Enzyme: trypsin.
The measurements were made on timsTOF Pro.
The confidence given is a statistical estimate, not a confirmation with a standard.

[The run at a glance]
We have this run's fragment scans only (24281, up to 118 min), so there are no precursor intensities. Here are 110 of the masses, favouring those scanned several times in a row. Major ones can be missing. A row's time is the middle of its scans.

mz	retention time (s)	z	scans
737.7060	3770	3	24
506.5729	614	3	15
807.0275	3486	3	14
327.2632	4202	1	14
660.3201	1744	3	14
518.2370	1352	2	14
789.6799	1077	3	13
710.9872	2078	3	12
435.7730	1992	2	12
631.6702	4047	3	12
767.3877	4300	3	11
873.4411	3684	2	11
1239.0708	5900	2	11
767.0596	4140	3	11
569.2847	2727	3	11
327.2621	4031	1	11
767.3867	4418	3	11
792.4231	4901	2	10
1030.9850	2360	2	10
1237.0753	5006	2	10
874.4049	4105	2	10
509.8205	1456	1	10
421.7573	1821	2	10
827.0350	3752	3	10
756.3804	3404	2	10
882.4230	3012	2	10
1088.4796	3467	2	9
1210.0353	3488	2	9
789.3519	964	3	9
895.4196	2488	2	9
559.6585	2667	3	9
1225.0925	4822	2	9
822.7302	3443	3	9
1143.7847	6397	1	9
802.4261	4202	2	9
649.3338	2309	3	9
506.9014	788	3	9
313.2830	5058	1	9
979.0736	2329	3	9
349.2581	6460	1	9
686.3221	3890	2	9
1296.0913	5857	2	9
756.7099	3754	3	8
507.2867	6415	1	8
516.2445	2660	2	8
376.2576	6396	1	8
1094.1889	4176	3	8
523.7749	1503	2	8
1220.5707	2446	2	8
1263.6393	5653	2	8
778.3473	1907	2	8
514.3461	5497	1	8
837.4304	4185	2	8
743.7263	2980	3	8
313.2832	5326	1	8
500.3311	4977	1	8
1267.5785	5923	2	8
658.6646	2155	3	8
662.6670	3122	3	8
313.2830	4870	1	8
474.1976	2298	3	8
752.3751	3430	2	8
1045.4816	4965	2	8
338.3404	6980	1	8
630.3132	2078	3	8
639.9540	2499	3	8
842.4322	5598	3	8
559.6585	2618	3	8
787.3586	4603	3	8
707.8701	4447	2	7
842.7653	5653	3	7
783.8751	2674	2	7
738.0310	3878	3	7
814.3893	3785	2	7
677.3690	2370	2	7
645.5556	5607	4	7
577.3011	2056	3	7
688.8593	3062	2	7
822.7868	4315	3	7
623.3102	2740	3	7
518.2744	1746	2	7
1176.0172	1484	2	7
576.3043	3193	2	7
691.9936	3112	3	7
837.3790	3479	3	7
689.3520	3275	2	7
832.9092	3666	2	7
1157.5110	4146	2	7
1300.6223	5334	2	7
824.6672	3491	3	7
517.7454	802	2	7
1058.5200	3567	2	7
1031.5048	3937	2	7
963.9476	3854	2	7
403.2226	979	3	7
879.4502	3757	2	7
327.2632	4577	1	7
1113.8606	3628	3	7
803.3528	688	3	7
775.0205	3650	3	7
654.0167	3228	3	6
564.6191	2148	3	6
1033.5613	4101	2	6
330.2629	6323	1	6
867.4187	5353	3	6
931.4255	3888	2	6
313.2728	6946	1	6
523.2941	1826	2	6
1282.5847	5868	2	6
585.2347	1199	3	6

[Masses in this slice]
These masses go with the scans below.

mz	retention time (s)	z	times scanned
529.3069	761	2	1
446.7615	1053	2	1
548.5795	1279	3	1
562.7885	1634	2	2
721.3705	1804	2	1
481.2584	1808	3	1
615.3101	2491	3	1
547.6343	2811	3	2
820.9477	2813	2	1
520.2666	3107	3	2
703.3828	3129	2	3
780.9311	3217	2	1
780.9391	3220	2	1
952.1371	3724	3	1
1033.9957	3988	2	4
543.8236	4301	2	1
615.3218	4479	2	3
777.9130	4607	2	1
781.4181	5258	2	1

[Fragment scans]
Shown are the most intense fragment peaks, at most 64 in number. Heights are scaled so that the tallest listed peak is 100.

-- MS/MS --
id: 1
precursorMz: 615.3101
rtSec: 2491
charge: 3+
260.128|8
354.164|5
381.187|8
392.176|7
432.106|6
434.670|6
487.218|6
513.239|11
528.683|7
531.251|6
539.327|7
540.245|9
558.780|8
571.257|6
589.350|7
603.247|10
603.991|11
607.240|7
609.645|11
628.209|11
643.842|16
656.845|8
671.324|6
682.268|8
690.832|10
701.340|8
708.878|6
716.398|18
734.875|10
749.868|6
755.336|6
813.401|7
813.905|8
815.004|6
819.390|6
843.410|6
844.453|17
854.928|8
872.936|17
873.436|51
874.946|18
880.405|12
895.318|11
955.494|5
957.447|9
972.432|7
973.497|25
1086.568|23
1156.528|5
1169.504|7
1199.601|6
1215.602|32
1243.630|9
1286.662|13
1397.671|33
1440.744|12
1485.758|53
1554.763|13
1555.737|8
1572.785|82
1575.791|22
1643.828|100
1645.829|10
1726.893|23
Peptide call: VTASAQAEIEQEVNRAK (90%)
Explained peaks:
p-NH3 3+ 609.645
y11 2+ 643.842
y6 716.398
y13-NH3 2+ 734.875
y15-H2O 2+ 813.401
b15 2+ 813.905
y7 844.453
y16 2+ 872.936
y8-H2O 955.494
y8 973.497
y9 1086.568
y11 1286.662
y12-NH3 1397.671
y13 1485.758
y14-H2O 1554.763
y14-NH3 1555.737
y14 1572.785
y15 1643.828

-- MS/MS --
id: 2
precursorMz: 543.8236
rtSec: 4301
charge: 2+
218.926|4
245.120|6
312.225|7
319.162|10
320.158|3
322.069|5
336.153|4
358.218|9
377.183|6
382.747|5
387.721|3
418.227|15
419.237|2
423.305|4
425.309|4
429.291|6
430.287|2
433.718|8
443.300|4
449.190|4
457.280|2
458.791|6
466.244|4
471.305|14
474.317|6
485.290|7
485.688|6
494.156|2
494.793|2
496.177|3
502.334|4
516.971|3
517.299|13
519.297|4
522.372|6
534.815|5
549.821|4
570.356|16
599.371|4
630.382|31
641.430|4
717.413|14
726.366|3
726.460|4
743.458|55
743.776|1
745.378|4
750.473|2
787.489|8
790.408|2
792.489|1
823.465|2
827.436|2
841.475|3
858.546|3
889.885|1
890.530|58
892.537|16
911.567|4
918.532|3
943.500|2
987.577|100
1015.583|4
Peptide call: VPFLLVVGDK (99%)
Explained peaks:
int(LVV) 312.225
y3 319.162
y4 418.227
int(LLVV) 425.309
b4 457.280
y9-H2O 2+ 485.290
y5 517.299
p-H2O 2+ 534.815
b5 570.356
y6 630.382
y7 743.458
b7-H2O 750.473
y8 890.530
y9 987.577

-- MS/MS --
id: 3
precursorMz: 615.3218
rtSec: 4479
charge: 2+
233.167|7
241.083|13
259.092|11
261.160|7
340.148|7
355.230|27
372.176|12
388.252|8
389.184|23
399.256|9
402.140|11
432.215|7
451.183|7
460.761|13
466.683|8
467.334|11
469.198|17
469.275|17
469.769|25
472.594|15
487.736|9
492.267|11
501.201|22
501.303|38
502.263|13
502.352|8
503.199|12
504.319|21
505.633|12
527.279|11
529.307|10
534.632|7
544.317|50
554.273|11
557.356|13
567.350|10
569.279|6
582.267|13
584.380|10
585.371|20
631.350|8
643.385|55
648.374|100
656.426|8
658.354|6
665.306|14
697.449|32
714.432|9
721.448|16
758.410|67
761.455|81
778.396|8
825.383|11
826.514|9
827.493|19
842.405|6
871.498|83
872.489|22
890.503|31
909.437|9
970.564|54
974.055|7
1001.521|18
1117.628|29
Peptide call: (pyro)-QVEELM(ox)LQLK (90%)
Explained peaks:
b3 340.148
int(LQL) 355.230
int(EEL) 372.176
y3 388.252
int(M(ox)LQ) 389.184
b4-H2O 451.183
b4 469.198
b5 582.267
y5-NH3 631.350
y5 648.374
y6 761.455
b7-CH4SO 778.396
b7-NH3 825.383
b7 842.405
y7-H2O 872.489
y7 890.503
y8-H2O 1001.521

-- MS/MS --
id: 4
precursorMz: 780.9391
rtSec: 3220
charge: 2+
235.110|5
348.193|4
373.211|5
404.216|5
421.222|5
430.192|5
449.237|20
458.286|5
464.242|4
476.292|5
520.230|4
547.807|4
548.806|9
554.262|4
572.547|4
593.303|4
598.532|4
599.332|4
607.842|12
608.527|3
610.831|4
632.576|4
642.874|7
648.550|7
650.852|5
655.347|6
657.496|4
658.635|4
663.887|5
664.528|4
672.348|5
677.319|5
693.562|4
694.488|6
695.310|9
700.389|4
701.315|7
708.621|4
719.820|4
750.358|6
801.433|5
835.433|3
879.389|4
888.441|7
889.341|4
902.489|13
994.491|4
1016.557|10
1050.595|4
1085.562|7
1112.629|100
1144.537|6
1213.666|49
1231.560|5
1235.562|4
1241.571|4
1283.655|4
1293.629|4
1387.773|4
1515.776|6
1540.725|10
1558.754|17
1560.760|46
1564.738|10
Peptide call: YAITPLTTNQPTIK (90%)
Explained peaks:
b2 235.110
b3 348.193
b4 449.237
y4 458.286
y10-H2O 2+ 547.807
y12 2+ 663.887
y6 700.389
y7 801.433
y8 902.489
b10-H2O 1085.562
y10 1112.629
y11 1213.666
b12-H2O 1283.655

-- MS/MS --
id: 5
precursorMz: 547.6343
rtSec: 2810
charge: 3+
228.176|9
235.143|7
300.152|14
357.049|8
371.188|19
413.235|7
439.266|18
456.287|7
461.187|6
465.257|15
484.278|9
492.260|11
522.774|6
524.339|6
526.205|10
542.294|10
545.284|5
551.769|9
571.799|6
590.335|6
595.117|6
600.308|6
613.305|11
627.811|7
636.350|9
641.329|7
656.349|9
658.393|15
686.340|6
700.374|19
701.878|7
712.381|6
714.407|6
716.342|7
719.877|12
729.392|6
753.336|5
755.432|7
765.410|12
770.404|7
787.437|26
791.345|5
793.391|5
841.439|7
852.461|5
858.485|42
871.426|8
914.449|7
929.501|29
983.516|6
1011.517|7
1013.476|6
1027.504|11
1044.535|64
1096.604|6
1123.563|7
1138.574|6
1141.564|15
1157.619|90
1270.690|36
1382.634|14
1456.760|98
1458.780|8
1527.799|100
Peptide call: LAGEILDAAEGRGAAVK (99%)
Explained peaks:
int(GEI) 300.152
b4 371.188
int(GEIL) 413.235
y10 2+ 465.257
b5 484.278
y11 2+ 522.774
y7 658.393
y14 2+ 700.374
b7 712.381
y15-H2O 2+ 719.877
b8-H2O 765.410
y8-NH3 770.404
y8 787.437
y9-NH3 841.439
y10 929.501
y11-NH3 1027.504
y11 1044.535
y12 1157.619
y13 1270.690
y15 1456.760
y16 1527.799

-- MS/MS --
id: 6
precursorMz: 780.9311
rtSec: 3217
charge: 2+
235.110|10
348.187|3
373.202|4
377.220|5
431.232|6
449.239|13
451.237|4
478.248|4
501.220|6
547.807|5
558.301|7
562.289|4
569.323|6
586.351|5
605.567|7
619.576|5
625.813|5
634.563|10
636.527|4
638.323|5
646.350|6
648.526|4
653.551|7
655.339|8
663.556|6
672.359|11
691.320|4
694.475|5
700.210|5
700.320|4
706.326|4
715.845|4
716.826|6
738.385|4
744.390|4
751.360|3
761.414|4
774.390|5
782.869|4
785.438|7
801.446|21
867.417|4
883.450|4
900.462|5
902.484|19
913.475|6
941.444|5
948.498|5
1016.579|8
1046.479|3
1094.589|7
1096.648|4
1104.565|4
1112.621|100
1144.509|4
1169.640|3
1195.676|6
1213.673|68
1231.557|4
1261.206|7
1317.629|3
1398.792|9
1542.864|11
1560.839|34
Same precursor as scan 4 and at about the same time. The peaks in common include scan 4's b2, b3, b4, y7, y8, y10 and y11.
Peptide call: YAITPLTTNQPTIK (90%)
Explained peaks:
b2 235.110
b3 348.187
b4-H2O 431.232
b4 449.239
y10-H2O 2+ 547.807
y5-NH3 569.323
y5 586.351
int(PLTTNQ) 655.339
y7 801.446
y8 902.484
y10 1112.621
y11-H2O 1195.676
y11 1213.673

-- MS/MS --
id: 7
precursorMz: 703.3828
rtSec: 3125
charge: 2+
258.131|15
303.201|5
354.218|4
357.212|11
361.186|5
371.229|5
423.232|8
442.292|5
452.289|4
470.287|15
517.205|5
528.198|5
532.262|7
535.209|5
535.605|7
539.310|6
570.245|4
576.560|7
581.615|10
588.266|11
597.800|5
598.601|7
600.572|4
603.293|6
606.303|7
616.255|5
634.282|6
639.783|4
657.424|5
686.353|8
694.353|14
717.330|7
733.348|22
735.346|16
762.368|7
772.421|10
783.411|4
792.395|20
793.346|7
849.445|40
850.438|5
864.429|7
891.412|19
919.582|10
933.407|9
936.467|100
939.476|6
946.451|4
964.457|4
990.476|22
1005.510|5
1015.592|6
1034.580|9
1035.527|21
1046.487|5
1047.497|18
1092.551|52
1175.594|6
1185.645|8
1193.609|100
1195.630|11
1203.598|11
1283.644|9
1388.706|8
Peptide call: VITGVSGGEFGVVGK (90%)
Explained peaks:
y3 303.201
b4 371.229
b5-H2O 452.289
b5 470.287
b6-H2O 539.310
y9 849.445
y10 936.467
y11 1035.527
y12 1092.551
y13-H2O 1175.594
y13 1193.609

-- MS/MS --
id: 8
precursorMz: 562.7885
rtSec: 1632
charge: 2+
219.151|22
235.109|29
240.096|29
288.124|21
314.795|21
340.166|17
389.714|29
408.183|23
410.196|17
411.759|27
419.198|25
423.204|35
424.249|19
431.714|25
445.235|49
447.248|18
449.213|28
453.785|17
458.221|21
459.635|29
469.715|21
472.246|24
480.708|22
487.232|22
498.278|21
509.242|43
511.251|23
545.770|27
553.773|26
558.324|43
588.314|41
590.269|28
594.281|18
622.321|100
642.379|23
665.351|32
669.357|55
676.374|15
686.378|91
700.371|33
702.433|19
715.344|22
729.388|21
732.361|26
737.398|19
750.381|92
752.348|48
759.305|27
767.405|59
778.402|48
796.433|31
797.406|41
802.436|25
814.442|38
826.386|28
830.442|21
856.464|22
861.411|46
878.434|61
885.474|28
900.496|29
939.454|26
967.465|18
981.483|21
Peptide call: VFQQLTGM(ox)GK (99%)
Explained peaks:
a2 219.151
y4 408.183
int(LTGM(ox)) 419.198
y5 509.242
y6-CH4SO 558.324
y6 622.321
y7-CH4SO 686.378
b6-NH3 700.371
y7-H2O 732.361
y7 750.381
y8-CH4SO 814.442
y8-NH3 861.411
y8 878.434

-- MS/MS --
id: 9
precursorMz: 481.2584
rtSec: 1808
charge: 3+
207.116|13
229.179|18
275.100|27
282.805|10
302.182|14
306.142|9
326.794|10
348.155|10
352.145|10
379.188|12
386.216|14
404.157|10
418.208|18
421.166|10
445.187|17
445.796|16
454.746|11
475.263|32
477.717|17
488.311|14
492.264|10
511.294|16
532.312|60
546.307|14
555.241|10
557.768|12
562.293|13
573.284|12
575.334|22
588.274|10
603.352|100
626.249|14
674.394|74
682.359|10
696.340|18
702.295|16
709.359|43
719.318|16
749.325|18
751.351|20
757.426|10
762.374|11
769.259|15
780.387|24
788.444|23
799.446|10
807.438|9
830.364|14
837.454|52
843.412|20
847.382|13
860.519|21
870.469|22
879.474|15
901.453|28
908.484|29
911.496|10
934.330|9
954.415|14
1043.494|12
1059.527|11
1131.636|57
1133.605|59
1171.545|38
Peptide call: EYQLAYAASAARK (90%)
Explained peaks:
b2-H2O 275.100
y6 2+ 302.182
int(AYA) 306.142
b3 421.166
y9 2+ 454.746
y10 2+ 511.294
y5 532.312
b5-NH3 588.274
y6 603.352
y7 674.394
y8 837.454
y9 908.484
y11-H2O 1131.636

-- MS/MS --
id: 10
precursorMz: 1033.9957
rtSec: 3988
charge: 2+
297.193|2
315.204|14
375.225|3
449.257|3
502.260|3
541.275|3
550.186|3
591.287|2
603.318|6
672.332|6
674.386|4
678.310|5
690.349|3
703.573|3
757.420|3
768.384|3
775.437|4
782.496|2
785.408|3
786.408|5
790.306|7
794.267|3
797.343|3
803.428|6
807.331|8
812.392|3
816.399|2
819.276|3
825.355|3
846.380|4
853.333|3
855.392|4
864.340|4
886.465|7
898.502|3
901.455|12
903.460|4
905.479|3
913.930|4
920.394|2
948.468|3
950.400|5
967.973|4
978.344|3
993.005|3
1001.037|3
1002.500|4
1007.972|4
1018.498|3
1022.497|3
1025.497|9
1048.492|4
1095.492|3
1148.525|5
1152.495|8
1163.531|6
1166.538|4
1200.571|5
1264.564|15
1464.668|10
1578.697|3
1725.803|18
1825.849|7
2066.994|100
Peptide call: ELVFNSLTDM(ox)PSDSSLPAK (90%)
Explained peaks:
y3-H2O 297.193
y3 315.204
b5 603.318
b6-H2O 672.332
b6 690.349
a7 775.437
b7-H2O 785.408
b7-NH3 786.408
b7 803.428
b8-H2O 886.465
y9 901.455
p-NH3 2+ 1025.497
y10 1048.492
b10-H2O 1148.525
y11 1163.531
b10 1166.538
y12-CH4SO 1200.571
y12 1264.564
y14 1464.668
y16 1725.803
p 2066.994

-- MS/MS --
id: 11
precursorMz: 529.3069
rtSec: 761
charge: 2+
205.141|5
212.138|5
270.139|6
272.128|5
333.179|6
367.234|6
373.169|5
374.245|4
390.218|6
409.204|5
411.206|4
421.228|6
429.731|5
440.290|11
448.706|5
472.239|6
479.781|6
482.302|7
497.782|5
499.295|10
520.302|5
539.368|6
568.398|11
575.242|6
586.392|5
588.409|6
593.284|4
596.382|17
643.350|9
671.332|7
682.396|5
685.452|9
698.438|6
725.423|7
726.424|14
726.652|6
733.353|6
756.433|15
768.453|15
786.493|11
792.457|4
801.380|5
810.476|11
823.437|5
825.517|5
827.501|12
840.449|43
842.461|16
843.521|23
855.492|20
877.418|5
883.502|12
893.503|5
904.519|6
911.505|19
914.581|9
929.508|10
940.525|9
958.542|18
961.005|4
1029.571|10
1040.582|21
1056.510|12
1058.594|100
Peptide call: VDGTVKPLTK (90%)
Explained peaks:
b3 272.128
b4 373.169
y4-H2O 440.290
b5 472.239
y9 2+ 479.781
p-H2O 2+ 520.302
y5 586.392
y6 685.452
y7 786.493
b8-H2O 792.457
b8 810.476
y8-H2O 825.517
y8 843.521
b9-H2O 893.503
b9 911.505
y9-H2O 940.525
y9 958.542

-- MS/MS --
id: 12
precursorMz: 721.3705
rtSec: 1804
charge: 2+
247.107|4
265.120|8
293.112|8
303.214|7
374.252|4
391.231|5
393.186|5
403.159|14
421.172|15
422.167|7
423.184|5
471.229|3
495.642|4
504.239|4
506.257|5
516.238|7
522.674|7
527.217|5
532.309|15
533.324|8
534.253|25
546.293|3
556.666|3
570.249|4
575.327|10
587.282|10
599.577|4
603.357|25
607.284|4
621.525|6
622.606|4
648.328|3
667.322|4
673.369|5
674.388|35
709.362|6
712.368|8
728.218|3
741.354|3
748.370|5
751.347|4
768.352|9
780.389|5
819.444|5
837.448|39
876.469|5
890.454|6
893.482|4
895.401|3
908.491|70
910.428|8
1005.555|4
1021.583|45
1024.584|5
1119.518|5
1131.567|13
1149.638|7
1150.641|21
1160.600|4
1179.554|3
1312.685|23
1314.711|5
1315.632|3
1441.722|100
Same neutral mass as scan 9, at another charge and at about the same time. Shared peaks include scan 9's b3, y6, y7, y8 and y9.
Peptide call: EYQLAYAASAARK (99%)
Explained peaks:
a2 265.120
b2 293.112
y2 303.214
y3 374.252
b3-H2O 403.159
b3 421.172
a4 506.257
b4-H2O 516.238
b4 534.253
y11 2+ 575.327
b5-H2O 587.282
y6 603.357
b12 2+ 648.328
y7 674.388
p-H2O 2+ 712.368
b6 768.352
y8-H2O 819.444
y8 837.448
y9 908.491
b8 910.428
y10 1021.583
y11 1149.638
y12 1312.685

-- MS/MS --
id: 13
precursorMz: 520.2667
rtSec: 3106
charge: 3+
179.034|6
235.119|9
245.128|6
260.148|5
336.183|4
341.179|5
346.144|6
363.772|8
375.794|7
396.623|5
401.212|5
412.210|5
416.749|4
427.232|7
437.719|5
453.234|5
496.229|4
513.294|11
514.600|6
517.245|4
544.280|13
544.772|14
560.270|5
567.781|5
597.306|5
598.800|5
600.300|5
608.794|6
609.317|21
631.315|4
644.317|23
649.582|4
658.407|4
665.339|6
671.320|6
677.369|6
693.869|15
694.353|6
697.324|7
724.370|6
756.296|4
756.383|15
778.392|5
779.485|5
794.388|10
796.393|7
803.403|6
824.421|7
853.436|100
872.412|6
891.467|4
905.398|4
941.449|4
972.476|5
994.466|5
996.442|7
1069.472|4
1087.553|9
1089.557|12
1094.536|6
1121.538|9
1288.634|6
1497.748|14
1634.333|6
Peptide call: unassigned

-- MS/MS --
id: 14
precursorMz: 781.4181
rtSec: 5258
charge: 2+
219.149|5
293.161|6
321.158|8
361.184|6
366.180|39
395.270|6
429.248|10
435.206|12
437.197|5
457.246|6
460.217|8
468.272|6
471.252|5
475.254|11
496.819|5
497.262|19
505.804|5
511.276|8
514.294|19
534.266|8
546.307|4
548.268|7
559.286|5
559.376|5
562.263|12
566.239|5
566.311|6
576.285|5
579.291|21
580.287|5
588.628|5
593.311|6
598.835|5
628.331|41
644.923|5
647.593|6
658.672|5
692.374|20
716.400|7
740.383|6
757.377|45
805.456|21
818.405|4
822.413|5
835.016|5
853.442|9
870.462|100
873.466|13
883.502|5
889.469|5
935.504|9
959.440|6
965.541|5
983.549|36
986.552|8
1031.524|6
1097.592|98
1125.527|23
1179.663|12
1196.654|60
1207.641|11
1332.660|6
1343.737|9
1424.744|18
Peptide call: FAFVNILENPEIR (99%)
Explained peaks:
int(FVN) 361.184
b3 366.180
y4-NH3 497.262
y4 514.294
b5-NH3 562.263
b5 579.291
y10 2+ 598.835
y5 628.331
b6 692.374
y6 757.377
b7 805.456
y7-NH3 853.442
y7 870.462
y8-H2O 965.541
y8 983.549
b9-NH3 1031.524
y9 1097.592
y10 1196.654
y11 1343.737

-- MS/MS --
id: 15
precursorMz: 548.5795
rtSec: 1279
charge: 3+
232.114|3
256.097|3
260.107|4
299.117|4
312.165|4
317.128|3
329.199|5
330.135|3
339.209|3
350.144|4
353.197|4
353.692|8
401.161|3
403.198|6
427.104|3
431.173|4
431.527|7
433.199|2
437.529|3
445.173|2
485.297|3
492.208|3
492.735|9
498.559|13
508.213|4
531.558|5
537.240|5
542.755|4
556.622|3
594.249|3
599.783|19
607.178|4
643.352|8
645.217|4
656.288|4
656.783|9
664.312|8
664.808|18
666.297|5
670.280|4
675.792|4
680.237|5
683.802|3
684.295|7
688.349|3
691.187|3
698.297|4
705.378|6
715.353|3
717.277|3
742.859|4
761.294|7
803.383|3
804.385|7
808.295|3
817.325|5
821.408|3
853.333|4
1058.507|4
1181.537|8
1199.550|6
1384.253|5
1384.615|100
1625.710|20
Peptide call: C(cam)VGENTYN(deam)GYRPGR (98%)
Explained peaks:
a2 232.114
b2 260.107
b3-H2O 299.117
y3-NH3 312.165
b3 317.128
y3 329.199
y6 2+ 353.197
y4 485.297
y9 2+ 542.755
y10 2+ 599.783
y11 2+ 664.312
y12-H2O 2+ 683.802
y12-NH3 2+ 684.295
y6-NH3 688.349
b12-NH3 2+ 698.297
y6 705.378
y7-NH3 803.383
y10-NH3 1181.537
y12 1384.615

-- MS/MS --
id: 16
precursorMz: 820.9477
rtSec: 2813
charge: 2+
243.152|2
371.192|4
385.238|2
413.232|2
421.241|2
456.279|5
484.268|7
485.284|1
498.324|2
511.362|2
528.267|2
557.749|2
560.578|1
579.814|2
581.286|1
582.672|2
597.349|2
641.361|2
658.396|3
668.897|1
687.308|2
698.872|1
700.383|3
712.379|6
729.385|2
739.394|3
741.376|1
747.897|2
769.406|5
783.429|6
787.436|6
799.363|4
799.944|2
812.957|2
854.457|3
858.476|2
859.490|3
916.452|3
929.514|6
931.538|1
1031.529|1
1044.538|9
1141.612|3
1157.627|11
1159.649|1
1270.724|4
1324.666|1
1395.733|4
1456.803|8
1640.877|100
Same neutral mass as scan 5, in a different charge state and at about the same time. Shared peaks include scan 5's b5, b7, y7, y8, y10, y11, y12 and y14 2+.
Peptide call: LAGEILDAAEGRGAAVK (99%)
Explained peaks:
b4 371.192
a5 456.279
b5 484.268
b6 597.349
y7-NH3 641.361
y7 658.396
y14 2+ 700.383
b7 712.379
b16-NH3 2+ 739.394
b16 2+ 747.897
b8 783.429
y8 787.436
b9 854.457
y9 858.476
y10 929.514
y11 1044.538
y12 1157.627
y13 1270.724
b14 1324.666
b15 1395.733
y15 1456.803

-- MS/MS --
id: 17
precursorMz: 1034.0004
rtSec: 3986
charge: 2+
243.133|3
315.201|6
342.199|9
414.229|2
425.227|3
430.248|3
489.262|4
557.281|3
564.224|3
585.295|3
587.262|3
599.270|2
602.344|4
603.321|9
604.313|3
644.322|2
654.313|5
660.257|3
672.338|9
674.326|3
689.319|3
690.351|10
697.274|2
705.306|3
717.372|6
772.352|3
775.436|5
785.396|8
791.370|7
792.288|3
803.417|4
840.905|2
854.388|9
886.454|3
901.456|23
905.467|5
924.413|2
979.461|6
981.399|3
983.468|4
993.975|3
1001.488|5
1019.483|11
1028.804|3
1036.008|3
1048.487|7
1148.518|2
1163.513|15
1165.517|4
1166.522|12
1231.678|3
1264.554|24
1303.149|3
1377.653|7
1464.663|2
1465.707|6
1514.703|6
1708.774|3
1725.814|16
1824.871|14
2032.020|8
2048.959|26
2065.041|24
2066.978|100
Same precursor as scan 10 and at about the same time. The peaks in common include that scan's b10, y3, y9, y10, y11, y12, y14 and y16.
Peptide call: ELVFNSLTDM(ox)PSDSSLPAK (99%)
Explained peaks:
b2 243.133
y3 315.201
b3 342.199
b4 489.262
b5-H2O 585.295
int(PSDSSL) 587.262
y6 602.344
b5 603.321
b6-H2O 672.338
y13 2+ 689.319
b6 690.351
y7 717.372
b7-H2O 785.396
b7 803.417
y16-H2O 2+ 854.388
b8-H2O 886.454
y9 901.456
b9-H2O 1001.488
b9 1019.483
y10 1048.487
b10-H2O 1148.518
y11 1163.513
b10 1166.522
y12 1264.554
y13 1377.653
y14 1464.663
y16-NH3 1708.774
y16 1725.814
y17 1824.871
p 2066.978

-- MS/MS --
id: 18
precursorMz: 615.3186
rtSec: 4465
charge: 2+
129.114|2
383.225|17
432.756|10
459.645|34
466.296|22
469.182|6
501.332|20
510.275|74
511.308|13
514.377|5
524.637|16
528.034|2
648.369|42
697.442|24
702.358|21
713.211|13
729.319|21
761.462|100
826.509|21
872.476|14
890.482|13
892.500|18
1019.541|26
Peptide call: (pyro)-QVEELM(ox)LQLK (90%)
Explained peaks:
y4 501.332
y8 2+ 510.275
y5 648.369
b6 729.319
y6 761.462
y7-H2O 872.476
y8 1019.541

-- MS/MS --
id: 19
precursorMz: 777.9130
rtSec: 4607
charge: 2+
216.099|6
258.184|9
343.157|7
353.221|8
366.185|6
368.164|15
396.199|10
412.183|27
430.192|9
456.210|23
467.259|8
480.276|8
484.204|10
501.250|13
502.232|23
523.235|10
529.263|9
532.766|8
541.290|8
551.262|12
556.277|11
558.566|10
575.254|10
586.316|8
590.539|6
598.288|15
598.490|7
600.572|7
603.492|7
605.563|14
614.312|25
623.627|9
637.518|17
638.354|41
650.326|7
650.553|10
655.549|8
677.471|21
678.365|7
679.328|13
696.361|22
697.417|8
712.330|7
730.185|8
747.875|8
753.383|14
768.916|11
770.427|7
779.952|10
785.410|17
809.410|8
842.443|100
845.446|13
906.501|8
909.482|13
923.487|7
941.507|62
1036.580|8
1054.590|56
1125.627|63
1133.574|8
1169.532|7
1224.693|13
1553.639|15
Peptide call: (cam)-GESVALVGFGTFSVK (35%); or GE(cam)SVALVGFGTFSVK (25%)
Too few site-determining ions to place the modification firmly.
Explained peaks under the best match:
a2 216.099
b4-H2O 412.183
b4 430.192
y4 480.276
a6 586.316
b6 614.312
y6 638.354
y7 785.410
y8 842.443
y9-H2O 923.487
y9 941.507
y10-H2O 1036.580
y10 1054.590
y11 1125.627
y12 1224.693

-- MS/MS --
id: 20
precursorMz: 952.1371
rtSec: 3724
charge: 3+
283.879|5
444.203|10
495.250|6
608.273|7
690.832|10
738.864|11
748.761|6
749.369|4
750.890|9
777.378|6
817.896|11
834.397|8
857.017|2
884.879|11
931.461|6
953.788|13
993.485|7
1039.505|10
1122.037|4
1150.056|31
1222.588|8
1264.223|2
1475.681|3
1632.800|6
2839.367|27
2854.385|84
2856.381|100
Peptide call: LSQDIGYGIRM(ox)EPGVQTC(cam)EETLTLK (90%)
Explained peaks:
b4 444.203
b13 2+ 738.864
b7 777.378
b8 834.397
b17 2+ 931.461
y8 993.485
y18 2+ 1039.505
y10 1222.588
b15 1632.800
p 2854.385

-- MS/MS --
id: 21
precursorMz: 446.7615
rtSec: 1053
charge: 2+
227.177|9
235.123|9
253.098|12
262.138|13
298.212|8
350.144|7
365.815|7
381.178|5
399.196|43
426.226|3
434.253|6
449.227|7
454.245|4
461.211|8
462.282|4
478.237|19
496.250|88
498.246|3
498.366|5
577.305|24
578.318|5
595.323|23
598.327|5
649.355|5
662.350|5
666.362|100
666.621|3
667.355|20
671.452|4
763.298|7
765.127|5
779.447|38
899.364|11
Peptide call: LLAVPHDK (99%)
Explained peaks:
b2 227.177
y2 262.138
b3 298.212
int(PHD) 350.144
y3 399.196
y4-H2O 478.237
y4 496.250
y5-H2O 577.305
y5 595.323
y6 666.362
y7 779.447

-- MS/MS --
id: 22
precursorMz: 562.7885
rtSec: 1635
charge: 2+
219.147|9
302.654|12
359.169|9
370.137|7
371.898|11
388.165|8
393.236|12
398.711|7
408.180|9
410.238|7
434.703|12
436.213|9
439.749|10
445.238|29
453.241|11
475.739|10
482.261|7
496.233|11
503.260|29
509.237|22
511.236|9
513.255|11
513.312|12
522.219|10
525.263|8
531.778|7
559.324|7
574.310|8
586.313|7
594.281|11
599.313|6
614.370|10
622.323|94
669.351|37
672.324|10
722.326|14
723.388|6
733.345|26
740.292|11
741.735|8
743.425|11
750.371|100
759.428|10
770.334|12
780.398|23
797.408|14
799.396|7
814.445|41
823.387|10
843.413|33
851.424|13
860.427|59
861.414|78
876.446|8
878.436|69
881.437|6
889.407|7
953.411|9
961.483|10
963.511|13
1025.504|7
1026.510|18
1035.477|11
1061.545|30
The same precursor as scan 8 and at about the same time. Shared peaks include that scan's y5, y6, y7 and y8.
Peptide call: VFQQLTGM(ox)GK (99%)
Explained peaks:
a2 219.147
y5-CH4SO 445.238
b4 503.260
y5 509.237
y9 2+ 513.255
b5-NH3 599.313
y6 622.323
y7-NH3 733.345
y7 750.371
y8-H2O 860.427
y8-NH3 861.414
y8 878.436
y9 1025.504

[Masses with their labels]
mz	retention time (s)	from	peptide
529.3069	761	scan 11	VDGTVKPLTK
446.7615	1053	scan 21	LLAVPHDK
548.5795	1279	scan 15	C(cam)VGENTYN(deam)GYRPGR
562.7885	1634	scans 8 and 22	VFQQLTGM(ox)GK
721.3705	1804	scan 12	EYQLAYAASAARK
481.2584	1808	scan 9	EYQLAYAASAARK
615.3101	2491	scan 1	VTASAQAEIEQEVNRAK
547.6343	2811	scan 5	LAGEILDAAEGRGAAVK
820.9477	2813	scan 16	LAGEILDAAEGRGAAVK
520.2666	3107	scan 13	unknown
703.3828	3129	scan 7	VITGVSGGEFGVVGK
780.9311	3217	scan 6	YAITPLTTNQPTIK
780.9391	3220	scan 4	YAITPLTTNQPTIK
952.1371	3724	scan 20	LSQDIGYGIRM(ox)EPGVQTC(cam)EETLTLK
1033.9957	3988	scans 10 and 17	ELVFNSLTDM(ox)PSDSSLPAK
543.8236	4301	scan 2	VPFLLVVGDK
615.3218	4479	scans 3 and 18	(pyro)-QVEELM(ox)LQLK
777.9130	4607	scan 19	(cam)-GESVALVGFGTFSVK (only a guess)
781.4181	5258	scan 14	FAFVNILENPEIR